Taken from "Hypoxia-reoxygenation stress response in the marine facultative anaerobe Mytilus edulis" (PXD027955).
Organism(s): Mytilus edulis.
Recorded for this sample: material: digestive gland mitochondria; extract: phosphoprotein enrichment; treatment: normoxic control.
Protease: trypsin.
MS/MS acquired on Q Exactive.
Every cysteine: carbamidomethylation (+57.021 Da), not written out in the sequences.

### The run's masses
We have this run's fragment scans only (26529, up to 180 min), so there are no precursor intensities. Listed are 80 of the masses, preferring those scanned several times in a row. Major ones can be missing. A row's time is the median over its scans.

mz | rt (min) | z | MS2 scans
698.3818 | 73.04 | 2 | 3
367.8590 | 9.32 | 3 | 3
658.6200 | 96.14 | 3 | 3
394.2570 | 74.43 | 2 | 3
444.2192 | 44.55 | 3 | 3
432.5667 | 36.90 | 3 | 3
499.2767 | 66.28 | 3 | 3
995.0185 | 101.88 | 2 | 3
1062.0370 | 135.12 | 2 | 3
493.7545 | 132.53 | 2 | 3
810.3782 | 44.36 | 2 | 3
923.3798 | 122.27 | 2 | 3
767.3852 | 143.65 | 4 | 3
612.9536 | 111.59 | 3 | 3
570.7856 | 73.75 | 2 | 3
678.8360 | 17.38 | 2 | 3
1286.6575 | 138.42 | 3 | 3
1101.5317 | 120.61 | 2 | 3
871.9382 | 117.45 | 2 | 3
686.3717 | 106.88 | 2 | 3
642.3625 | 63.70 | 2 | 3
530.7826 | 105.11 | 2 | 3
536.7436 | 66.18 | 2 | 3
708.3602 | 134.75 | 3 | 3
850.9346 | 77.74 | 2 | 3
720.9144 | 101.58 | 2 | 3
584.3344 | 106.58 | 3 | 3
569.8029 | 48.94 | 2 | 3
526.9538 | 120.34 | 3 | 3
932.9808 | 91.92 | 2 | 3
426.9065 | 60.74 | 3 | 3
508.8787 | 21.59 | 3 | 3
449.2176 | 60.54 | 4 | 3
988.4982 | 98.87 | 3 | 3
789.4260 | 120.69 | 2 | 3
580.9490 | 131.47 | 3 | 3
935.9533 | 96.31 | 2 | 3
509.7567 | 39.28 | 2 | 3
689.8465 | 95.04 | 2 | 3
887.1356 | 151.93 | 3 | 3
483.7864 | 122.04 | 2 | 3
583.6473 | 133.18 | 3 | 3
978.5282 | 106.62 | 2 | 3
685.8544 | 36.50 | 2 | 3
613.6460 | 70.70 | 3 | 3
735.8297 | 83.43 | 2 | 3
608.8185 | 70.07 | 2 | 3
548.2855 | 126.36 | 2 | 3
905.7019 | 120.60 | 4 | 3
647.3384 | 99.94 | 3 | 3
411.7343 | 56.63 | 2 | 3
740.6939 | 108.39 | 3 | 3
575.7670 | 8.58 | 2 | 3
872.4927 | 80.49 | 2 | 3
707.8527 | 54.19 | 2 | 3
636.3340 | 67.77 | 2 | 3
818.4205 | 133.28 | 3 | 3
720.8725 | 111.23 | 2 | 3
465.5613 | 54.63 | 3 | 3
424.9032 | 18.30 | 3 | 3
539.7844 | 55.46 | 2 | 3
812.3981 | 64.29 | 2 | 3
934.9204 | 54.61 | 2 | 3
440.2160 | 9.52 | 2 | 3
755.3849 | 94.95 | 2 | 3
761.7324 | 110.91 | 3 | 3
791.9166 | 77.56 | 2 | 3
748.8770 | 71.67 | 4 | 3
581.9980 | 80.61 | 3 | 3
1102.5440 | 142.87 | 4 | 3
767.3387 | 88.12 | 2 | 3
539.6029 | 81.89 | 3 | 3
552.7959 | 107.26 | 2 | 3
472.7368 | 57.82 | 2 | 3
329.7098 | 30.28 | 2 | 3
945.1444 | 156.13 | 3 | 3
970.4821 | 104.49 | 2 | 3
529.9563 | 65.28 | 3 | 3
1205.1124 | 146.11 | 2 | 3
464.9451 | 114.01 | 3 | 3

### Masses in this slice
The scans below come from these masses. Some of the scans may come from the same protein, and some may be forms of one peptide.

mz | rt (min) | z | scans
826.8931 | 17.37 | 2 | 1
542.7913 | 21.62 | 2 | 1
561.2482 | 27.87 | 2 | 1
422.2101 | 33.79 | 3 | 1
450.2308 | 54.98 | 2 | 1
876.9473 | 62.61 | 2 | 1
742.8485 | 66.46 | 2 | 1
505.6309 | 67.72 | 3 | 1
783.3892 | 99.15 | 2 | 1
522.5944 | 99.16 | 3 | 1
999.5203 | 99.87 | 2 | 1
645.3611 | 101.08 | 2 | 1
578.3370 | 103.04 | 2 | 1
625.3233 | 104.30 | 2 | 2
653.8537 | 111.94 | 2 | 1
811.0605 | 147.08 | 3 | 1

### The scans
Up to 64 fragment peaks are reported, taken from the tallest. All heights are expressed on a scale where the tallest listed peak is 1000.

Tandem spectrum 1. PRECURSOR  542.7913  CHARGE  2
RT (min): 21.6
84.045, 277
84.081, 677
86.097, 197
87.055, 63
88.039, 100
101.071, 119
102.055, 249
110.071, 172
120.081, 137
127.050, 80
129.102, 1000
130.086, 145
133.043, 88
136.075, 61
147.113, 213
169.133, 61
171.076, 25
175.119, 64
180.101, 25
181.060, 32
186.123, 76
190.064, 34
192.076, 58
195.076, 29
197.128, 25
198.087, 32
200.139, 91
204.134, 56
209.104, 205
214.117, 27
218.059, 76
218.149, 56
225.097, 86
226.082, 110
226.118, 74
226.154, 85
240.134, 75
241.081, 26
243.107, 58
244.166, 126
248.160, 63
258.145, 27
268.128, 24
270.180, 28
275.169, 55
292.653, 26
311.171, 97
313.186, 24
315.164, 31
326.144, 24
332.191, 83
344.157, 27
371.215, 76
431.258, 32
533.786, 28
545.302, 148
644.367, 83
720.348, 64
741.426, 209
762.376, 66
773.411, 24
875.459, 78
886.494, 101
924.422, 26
Best match: QNTPVNVNAK
Confidence: confident
Also possible: none found
Interpreted peaks:
  147.113 y1
  218.149 y2
  332.191 y3
  431.258 y4
  545.302 y5
  644.367 y6
  741.426 y7
  371.215 y7^2
  243.107 b2
  344.157 b3
  129.102 y1-H2O
  130.086 y1-NH3
  200.139 y2-H2O
  315.164 y3-NH3
  225.097 b2-H2O
  226.082 b2-NH3
  326.144 b3-H2O
  101.071 a1
  533.786 prec-H2O^2
  311.171 internal-PVN
  313.186 internal-VNV
  84.045 Imm-Q-NH3
  84.081 Imm-K-NH3
  87.055 Imm-N

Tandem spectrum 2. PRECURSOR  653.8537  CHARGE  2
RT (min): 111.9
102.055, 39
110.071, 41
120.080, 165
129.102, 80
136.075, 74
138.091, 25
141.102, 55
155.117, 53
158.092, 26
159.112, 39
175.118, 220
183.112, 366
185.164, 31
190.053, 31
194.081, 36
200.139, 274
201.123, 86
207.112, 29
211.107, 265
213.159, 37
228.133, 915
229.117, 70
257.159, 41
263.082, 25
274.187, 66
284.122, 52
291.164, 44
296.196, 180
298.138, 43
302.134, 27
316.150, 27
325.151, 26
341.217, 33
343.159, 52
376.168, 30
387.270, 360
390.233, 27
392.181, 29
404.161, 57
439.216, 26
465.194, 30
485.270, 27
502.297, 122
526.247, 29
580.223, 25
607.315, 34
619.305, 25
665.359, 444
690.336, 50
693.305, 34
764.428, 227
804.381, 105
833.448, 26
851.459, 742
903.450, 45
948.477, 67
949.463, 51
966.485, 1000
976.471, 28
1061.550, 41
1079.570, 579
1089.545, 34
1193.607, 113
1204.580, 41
Best match: LNIDSVYDIVR
Confidence: confident
Also possible: none found
Interpreted peaks:
  175.118 y1
  274.187 y2
  387.270 y3
  502.297 y4
  665.359 y5
  764.428 y6
  851.459 y7
  966.485 y8
  1079.570 y9
  1193.607 y10
  228.133 b2
  341.217 b3
  158.092 y1-NH3
  257.159 y2-NH3
  485.270 y4-NH3
  833.448 y7-H2O
  948.477 y8-H2O
  949.463 y8-NH3
  1061.550 y9-H2O
  211.107 b2-NH3
  439.216 b4-NH3
  526.247 b5-NH3
  200.139 a2
  185.164 internal-IV-CO
  201.123 internal-ID-CO
  213.159 internal-IV
  229.117 internal-ID
  284.122 internal-DSV-H2O
  298.138 internal-IDS-H2O
  302.134 internal-DSV
  316.150 internal-IDS
  343.159 internal-NID
  392.181 internal-YDI
  465.194 internal-DSVY
  136.075 Imm-Y

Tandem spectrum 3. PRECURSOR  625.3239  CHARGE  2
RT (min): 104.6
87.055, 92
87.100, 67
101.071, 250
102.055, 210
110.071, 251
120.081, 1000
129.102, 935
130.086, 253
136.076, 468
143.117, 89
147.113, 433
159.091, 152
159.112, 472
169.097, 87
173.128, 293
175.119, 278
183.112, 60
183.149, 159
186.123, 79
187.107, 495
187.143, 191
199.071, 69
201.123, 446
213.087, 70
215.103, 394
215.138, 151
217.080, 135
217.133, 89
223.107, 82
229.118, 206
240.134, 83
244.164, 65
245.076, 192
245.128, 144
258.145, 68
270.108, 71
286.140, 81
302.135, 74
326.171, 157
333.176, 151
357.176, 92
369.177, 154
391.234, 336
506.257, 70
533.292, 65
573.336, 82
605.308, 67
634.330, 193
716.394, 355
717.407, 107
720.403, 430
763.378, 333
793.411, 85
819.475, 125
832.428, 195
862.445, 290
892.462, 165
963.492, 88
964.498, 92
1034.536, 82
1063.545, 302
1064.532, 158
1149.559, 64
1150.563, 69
Best match: SVDEVFAEVVR
Confidence: fairly confident
Also possible: none found
Interpreted peaks:
  175.119 y1
  573.336 y5
  720.403 y6
  819.475 y7
  1063.545 y9
  187.107 b2
  302.135 b3
  169.097 b2-H2O
  159.112 a2
  102.055 Imm-E
  120.081 Imm-F
Likely also present: VDATVETSLGEK (2+), giving y1 147.113, b2 215.103, b3 286.140, y3 333.176, y5 533.292, y7 763.378, y10 1034.536, y11 1149.559

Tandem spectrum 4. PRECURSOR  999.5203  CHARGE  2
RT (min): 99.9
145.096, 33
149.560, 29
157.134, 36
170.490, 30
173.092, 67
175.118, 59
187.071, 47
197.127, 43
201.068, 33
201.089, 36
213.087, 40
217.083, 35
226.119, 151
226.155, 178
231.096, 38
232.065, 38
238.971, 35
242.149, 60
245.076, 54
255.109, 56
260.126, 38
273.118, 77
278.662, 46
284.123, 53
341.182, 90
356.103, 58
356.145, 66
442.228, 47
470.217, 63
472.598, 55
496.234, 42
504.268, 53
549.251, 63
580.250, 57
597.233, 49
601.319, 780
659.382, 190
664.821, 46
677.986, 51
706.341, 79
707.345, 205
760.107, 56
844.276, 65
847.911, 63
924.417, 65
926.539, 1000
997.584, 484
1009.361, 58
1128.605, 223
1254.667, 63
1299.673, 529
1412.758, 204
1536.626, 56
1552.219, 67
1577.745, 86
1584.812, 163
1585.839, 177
Best match: TALQGDLGNMAPGLSVQAVR
Confidence: fairly confident
Also possible: none found
Interpreted peaks:
  175.118 y1
  659.382 y6
  926.539 y9
  997.584 y10
  1128.605 y11
  1299.673 y13
  1412.758 y14
  1584.812 y16
  173.092 b2
  145.096 a2
  226.119 internal-APG
  242.149 internal-LQ

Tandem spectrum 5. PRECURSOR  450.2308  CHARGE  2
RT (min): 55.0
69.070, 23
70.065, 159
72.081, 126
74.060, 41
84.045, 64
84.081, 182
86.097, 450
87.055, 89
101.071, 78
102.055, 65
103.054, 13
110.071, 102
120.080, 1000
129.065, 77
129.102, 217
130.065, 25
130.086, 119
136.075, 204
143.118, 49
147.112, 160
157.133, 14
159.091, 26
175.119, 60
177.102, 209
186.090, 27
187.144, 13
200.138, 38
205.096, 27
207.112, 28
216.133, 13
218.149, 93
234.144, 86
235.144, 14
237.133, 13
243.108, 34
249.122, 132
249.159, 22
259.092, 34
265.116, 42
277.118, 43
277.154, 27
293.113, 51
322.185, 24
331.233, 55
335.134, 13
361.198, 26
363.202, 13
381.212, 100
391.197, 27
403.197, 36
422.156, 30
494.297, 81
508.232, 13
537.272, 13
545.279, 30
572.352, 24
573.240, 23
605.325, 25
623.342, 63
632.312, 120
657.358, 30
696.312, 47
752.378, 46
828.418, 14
Best match: AGNYLFSK
Confidence: fairly confident
Also possible: FEEYLAK (doubtful)
Different peptides fit this precursor.
Interpreted peaks, taking the likeliest candidate:
  147.112 y1
  234.144 y2
  381.212 y3
  494.297 y4
  657.358 y5
  828.418 y7
  129.065 b2
  243.108 b3
  129.102 y1-H2O
  130.086 y1-NH3
  216.133 y2-H2O
  363.202 y3-H2O
  101.071 a2
  249.159 internal-YL-CO
  277.154 internal-YL
  335.134 internal-GNY
  391.197 internal-NYL
  84.081 Imm-K-NH3
  86.097 Imm-L/I
  87.055 Imm-N
  120.080 Imm-F
  136.075 Imm-Y

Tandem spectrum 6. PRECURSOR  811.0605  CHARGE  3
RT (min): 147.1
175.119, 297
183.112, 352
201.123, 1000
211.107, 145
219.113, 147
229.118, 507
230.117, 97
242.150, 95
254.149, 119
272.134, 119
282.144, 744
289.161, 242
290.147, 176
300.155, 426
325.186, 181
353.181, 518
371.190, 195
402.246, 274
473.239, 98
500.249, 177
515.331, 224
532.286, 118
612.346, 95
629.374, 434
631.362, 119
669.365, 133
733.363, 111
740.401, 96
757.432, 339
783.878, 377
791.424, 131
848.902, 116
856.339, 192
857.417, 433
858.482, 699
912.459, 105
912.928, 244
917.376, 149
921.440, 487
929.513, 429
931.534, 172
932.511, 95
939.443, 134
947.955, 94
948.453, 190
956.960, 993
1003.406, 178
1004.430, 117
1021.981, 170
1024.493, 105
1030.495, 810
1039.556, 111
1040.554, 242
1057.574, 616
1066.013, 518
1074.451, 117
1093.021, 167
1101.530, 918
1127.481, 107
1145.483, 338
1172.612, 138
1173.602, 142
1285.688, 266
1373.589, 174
Best match: unassigned

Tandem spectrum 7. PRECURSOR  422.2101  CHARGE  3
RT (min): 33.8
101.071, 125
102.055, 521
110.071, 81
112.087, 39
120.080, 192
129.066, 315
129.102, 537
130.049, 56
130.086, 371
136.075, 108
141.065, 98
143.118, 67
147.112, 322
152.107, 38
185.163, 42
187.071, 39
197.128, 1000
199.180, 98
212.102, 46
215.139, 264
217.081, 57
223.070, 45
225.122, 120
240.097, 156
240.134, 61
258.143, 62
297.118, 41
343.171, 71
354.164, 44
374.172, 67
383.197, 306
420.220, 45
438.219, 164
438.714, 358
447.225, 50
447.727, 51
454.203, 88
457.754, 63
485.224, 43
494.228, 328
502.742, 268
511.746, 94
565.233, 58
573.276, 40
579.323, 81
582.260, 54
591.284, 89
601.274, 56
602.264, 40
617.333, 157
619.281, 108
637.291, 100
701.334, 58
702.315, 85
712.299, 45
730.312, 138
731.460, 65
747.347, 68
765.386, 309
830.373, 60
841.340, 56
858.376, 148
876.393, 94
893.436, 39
Best match: ELEQGERFEK
Confidence: confident
Also possible: none found
Interpreted peaks:
  147.112 y1
  579.323 y4
  765.386 y6
  383.197 y6^2
  893.436 y7
  447.225 y7^2
  511.746 y8^2
  129.102 y1-H2O
  130.086 y1-NH3
  258.143 y2-H2O
  438.219 y7-H2O^2
  438.714 y7-NH3^2
  502.742 y8-H2O^2
  225.122 b2-H2O
  354.164 b3-H2O
  102.055 a1
  215.139 a2
  187.071 internal-GE
  343.171 internal-GER
  101.071 Imm-Q
  112.087 Imm-R-NH3
  120.080 Imm-F
  447.727 y7^2 isotope

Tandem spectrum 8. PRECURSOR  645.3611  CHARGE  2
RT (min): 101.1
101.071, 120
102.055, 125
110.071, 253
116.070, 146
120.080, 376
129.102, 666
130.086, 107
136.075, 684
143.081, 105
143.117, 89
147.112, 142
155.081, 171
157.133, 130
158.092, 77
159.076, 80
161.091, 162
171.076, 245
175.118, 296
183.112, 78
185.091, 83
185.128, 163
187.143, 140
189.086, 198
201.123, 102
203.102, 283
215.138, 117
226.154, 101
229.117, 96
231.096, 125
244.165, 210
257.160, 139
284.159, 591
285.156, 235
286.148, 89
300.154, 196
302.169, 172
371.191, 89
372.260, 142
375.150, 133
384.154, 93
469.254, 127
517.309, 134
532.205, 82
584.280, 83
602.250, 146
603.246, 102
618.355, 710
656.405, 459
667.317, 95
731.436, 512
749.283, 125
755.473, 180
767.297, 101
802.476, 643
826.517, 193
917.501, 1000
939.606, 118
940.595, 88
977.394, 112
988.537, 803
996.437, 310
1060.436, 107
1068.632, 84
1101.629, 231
Best match: no confident match

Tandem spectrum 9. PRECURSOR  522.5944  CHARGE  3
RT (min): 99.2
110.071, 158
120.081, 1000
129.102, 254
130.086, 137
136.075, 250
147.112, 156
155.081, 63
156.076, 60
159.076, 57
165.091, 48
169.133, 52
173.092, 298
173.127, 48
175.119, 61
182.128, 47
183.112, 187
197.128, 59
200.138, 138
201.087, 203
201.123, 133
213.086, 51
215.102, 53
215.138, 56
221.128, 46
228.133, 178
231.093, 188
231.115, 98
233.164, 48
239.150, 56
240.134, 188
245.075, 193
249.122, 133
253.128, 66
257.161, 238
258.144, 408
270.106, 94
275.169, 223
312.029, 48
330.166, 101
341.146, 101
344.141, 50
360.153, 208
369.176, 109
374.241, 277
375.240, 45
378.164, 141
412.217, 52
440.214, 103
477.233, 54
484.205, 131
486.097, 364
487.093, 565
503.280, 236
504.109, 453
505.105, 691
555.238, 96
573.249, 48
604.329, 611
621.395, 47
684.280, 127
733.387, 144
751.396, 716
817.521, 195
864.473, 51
Best match: AEGTVDEIFTEVQK
Confidence: confident
Also possible: none found
Interpreted peaks:
  147.112 y1
  275.169 y2
  374.241 y3
  503.280 y4
  604.329 y5
  751.396 y6
  864.473 y7
  201.087 b2
  573.249 b6
  129.102 y1-H2O
  130.086 y1-NH3
  257.161 y2-H2O
  258.144 y2-NH3
  733.387 y6-H2O
  341.146 b4-H2O
  440.214 b5-H2O
  555.238 b6-H2O
  684.280 b7-H2O
  173.092 a2
  159.076 internal-GT
  173.127 internal-TV-CO
  183.112 internal-TV-H2O
  200.138 internal-VQ-CO
  201.123 internal-TV
  215.102 internal-VD
  221.128 internal-FT-CO
  228.133 internal-VQ
  245.075 internal-DE
  249.122 internal-FT
  330.166 internal-TEV
  344.141 internal-VDE
  360.153 internal-FTE-H2O
  378.164 internal-FTE
  477.233 internal-FTEV
  120.081 Imm-F

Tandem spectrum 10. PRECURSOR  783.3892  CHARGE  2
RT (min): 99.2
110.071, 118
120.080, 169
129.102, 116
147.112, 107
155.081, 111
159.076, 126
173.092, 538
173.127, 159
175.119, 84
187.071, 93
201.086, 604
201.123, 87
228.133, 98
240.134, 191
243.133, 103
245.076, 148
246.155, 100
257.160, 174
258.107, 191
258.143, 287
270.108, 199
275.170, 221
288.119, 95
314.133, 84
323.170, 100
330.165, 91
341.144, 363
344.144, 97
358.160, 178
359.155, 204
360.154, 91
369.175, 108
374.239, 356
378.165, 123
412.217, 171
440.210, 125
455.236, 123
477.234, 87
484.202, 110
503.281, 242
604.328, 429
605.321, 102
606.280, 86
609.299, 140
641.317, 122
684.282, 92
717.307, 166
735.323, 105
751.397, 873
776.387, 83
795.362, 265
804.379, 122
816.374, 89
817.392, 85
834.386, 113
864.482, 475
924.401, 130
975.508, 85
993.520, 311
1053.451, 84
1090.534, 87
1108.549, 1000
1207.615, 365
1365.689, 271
Same neutral mass as scan 9, in a different charge state and at about the same time. Recurring here: that scan's b2, y1, y2, y3, y4, y5, y6 and y7.
Best match: AEGTVDEIFTEVQK
Confidence: confident
Also possible: none found
Interpreted peaks:
  147.112 y1
  275.170 y2
  374.239 y3
  503.281 y4
  604.328 y5
  751.397 y6
  864.482 y7
  993.520 y8
  1108.549 y9
  1207.615 y10
  1365.689 y12
  201.086 b2
  258.107 b3
  359.155 b4
  129.102 y1-H2O
  257.160 y2-H2O
  258.143 y2-NH3
  975.508 y8-H2O
  1090.534 y9-H2O
  341.144 b4-H2O
  440.210 b5-H2O
  684.282 b7-H2O
  173.092 a2
  159.076 internal-GT
  173.127 internal-TV-CO
  187.071 internal-EG
  201.123 internal-TV
  228.133 internal-VQ
  243.133 internal-EI
  245.076 internal-DE
  270.108 internal-EGT-H2O
  288.119 internal-EGT
  330.165 internal-TEV
  344.144 internal-VDE
  358.160 internal-DEI
  360.154 internal-FTE-H2O
  378.165 internal-FTE
  477.234 internal-FTEV
  120.080 Imm-F
Likely also present: AFVHWYVGEGM[Oxidation]EEGEFSEAR (3+), giving y1 175.119, y2 246.155, b4 455.236, y5 609.299, b5 641.317, y7 795.362, b6 804.379, y8 924.401, y9 1053.451

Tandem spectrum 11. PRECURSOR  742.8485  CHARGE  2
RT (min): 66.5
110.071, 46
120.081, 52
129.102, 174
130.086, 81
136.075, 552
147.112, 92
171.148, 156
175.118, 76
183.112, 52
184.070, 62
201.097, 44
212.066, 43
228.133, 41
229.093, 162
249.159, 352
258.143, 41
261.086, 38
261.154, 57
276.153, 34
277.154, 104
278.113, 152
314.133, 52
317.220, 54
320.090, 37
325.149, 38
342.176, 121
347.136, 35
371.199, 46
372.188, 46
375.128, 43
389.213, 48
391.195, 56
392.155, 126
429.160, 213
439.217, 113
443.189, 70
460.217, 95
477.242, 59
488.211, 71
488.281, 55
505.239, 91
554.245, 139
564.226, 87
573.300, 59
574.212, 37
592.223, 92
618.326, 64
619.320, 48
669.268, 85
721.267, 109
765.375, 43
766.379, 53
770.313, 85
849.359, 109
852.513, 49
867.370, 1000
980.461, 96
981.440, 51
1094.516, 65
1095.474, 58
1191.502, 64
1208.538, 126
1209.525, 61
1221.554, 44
Best match: IYNNLPTDDYEK
Confidence: confident
Also possible: none found
Interpreted peaks:
  147.112 y1
  276.153 y2
  439.217 y3
  554.245 y4
  669.268 y5
  770.313 y6
  867.370 y7
  980.461 y8
  1208.538 y10
  277.154 b2
  391.195 b3
  505.239 b4
  618.326 b5
  1209.525 b10
  129.102 y1-H2O
  130.086 y1-NH3
  258.143 y2-H2O
  849.359 y7-H2O
  1191.502 y10-NH3
  488.211 b4-NH3
  249.159 a2
  477.242 a4
  201.097 internal-NN-CO
  228.133 internal-NL
  229.093 internal-NN
  278.113 internal-YN
  314.133 internal-PTD
  342.176 internal-NNL
  392.155 internal-YNN
  429.160 internal-PTDD
  592.223 internal-PTDDY
  721.267 internal-PTDDYE
  136.075 Imm-Y

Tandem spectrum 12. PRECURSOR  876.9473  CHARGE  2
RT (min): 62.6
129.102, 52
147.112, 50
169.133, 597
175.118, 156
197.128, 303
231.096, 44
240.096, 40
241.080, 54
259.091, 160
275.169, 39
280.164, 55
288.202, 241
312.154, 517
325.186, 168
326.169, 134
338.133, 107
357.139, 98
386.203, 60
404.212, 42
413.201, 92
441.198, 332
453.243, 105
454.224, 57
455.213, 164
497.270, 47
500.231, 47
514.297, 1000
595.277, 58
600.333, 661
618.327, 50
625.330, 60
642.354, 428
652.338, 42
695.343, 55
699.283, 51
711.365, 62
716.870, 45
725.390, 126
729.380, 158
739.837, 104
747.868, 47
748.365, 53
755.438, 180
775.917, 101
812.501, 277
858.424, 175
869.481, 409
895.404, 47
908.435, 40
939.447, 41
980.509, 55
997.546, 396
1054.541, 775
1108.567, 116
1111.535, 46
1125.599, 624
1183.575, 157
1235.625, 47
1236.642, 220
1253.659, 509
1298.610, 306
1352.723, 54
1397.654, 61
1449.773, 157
Best match: SDTPVQQQNIQPELR
Confidence: confident
Also possible: none found
Interpreted peaks:
  175.118 y1
  288.202 y2
  514.297 y4
  642.354 y5
  755.438 y6
  869.481 y7
  997.546 y8
  1125.599 y9
  1253.659 y10
  1352.723 y11
  1449.773 y12
  725.390 y12^2
  775.917 y13^2
  500.231 b5
  1111.535 b10
  497.270 y4-NH3
  625.330 y5-NH3
  980.509 y8-NH3
  1108.567 y9-NH3
  618.327 y10-H2O^2
  716.870 y12-NH3^2
  169.133 internal-PV-CO
  197.128 internal-PV
  325.186 internal-PVQ
  413.201 internal-DTPV
  453.243 internal-PVQQ
  695.343 internal-PVQQQN

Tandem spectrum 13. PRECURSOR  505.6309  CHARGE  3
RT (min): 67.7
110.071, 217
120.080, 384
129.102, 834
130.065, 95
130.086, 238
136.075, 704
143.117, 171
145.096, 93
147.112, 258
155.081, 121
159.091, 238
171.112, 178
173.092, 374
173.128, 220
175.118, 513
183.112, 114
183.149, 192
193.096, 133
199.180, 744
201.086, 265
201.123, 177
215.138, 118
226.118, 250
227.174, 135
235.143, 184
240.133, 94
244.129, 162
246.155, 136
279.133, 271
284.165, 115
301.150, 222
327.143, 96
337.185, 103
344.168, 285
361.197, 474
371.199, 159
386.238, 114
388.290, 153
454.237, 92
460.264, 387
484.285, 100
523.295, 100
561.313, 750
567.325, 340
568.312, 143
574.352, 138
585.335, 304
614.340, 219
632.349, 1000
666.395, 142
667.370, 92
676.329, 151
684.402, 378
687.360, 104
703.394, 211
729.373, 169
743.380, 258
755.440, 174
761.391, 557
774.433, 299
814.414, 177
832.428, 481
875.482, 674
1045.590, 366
Best match: IIGSVGITAEADKIK
Confidence: confident
Also possible: none found
Interpreted peaks:
  147.112 y1
  388.290 y3
  574.352 y5
  703.394 y6
  774.433 y7
  875.482 y8
  1045.590 y10
  523.295 y10^2
  227.174 b2
  129.102 y1-H2O
  130.086 y1-NH3
  199.180 a2
Likely also present: KNQLTVAEATVWR (3+), giving y1 175.118, y2 361.197, b3 371.199, y3 460.264, b4 484.285, y4 561.313, b5 585.335, y5 632.349, b6 684.402, b7 755.440, y6 761.391, y7 832.428

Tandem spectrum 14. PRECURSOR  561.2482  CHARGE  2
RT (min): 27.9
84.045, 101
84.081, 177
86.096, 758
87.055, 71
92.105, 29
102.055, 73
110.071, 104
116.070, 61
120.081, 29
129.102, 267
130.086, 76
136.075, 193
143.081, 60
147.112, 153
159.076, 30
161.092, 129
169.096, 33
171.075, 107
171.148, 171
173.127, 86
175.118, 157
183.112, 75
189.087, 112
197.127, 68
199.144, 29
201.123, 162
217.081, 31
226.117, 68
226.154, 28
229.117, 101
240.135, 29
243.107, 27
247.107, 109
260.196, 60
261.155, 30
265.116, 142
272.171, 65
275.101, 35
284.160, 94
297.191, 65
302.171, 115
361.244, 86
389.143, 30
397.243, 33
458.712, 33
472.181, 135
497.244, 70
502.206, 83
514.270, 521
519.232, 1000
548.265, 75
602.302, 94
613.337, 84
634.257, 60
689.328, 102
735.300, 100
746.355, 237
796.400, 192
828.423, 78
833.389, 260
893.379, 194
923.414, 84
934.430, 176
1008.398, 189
Best match: IDGTTDPCSR
Confidence: confident
Also possible: none found
Interpreted peaks:
  175.118 y1
  519.232 y4
  634.257 y5
  735.300 y6
  893.379 y8
  1008.398 y9
  229.117 b2
  502.206 y4-NH3
  201.123 a2
  86.096 Imm-L/I

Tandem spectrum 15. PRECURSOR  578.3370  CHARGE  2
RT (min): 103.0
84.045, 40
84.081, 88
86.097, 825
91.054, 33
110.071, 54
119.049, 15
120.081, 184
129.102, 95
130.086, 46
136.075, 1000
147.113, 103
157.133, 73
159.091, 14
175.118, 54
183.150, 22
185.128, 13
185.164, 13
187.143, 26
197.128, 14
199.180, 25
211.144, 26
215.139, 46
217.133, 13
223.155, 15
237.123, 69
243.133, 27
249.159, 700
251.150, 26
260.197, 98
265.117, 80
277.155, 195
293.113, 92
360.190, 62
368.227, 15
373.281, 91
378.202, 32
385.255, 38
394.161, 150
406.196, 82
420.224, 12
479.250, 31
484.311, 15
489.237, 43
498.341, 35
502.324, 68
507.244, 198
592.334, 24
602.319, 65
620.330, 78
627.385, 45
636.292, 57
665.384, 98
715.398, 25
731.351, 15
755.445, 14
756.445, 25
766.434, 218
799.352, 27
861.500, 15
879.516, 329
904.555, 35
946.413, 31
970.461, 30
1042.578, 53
Best match: LYLTYELLK
Confidence: confident
Also possible: none found
Interpreted peaks:
  147.113 y1
  260.197 y2
  373.281 y3
  502.324 y4
  665.384 y5
  766.434 y6
  879.516 y7
  1042.578 y8
  277.155 b2
  129.102 y1-H2O
  130.086 y1-NH3
  484.311 y4-H2O
  861.500 y7-H2O
  249.159 a2
  187.143 internal-LT-CO
  197.128 internal-LT-H2O
  215.139 internal-LT
  237.123 internal-TY-CO
  243.133 internal-EL
  265.117 internal-TY
  293.113 internal-YE
  360.190 internal-YLT-H2O
  378.202 internal-YLT
  394.161 internal-TYE
  406.196 internal-YEL
  507.244 internal-LTYE
  84.045 Imm-E-H2O
  84.081 Imm-K-NH3
  86.097 Imm-L/I
  136.075 Imm-Y

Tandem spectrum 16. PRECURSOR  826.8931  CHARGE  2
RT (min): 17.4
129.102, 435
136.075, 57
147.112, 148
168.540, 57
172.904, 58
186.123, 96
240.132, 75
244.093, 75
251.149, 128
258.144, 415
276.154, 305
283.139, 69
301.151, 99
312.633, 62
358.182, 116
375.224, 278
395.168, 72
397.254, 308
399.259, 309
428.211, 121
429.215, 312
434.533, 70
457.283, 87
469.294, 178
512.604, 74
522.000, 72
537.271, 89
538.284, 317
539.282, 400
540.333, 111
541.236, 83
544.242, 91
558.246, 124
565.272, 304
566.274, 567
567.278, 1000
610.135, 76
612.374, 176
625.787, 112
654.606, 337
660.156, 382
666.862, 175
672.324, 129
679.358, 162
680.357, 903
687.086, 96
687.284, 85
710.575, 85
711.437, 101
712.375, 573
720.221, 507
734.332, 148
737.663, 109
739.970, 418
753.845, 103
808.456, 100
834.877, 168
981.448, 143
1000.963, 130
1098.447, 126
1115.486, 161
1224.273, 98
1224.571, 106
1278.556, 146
Best match: GKDQDKNEAEYVEK
Confidence: confident
Also possible: none found
Interpreted peaks:
  147.112 y1
  276.154 y2
  375.224 y3
  538.284 y4
  981.448 y8
  1224.571 y10
  734.332 y12^2
  186.123 b2
  301.151 b3
  429.215 b4
  544.242 b5
  672.324 b6
  1115.486 b10
  558.246 b10^2
  1278.556 b11
  753.845 b13^2
  129.102 y1-H2O
  258.144 y2-H2O
  283.139 b3-H2O
  136.075 Imm-Y

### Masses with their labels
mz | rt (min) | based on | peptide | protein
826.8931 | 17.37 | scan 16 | GKDQDKNEAEYVEK | Propionyl-CoA carboxylase beta chain, mitochondrial (A0A8S3Q7H2)
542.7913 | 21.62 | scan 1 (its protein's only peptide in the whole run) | QNTPVNVNAK | SLC39A14 (A0A8S3RJ33) (rests on one peptide)
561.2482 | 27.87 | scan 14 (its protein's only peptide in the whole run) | IDGTTDPCSR | Nodal modulator 3,Nodal modulator 1,Nodal modulator 2 (A0A8S3RPJ4) (rests on one peptide)
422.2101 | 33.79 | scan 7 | ELEQGERFEK | adenylate kinase (A0A8S3Q6C8)
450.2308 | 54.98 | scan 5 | AGNYLFSK | Latrophilin-like protein LAT-2 (A0A8S3R4M2)
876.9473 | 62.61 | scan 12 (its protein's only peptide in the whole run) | SDTPVQQQNIQPELR | Uncharacterized protein (A0A8S3QS77) (rests on one peptide)
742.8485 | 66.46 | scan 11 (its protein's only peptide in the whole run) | IYNNLPTDDYEK | Uncharacterized protein (A0A8S3QPY0) (rests on one peptide)
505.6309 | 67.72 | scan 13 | IIGSVGITAEADKIK | Large ribosomal subunit protein P2 (A0A8S3T991)
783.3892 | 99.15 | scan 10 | AEGTVDEIFTEVQK | adenylate kinase (A0A8S3Q6C8)
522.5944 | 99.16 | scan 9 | AEGTVDEIFTEVQK | adenylate kinase (A0A8S3Q6C8)
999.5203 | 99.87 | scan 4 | TALQGDLGNMAPGLSVQAVR | ERLIN (A0A8S3T2U0)
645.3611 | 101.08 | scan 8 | unassigned | -
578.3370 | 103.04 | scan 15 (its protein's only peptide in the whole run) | LYLTYELLK | Lon protease homolog, mitochondrial (A0A8S3T6C9) (rests on one peptide)
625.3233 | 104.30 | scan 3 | SVDEVFAEVVR | adenylate kinase (A0A8S3Q6C8)
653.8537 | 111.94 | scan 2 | LNIDSVYDIVR | ERLIN (A0A8S3T2U0)
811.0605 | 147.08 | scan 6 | unassigned | -

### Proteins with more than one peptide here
- Scans 2 and 4: 2 peptides of ERLIN (MEDL_40611, A0A8S3T2U0). These scans cover residues 77-87 and 132-151 of its 311 residues.
- Scans 3, 7, 9 and 10: 3 peptides of adenylate kinase (MEDL_5141, A0A8S3Q6C8). These scans cover residues 221-231, 357-366 and 432-445 of its 452 residues.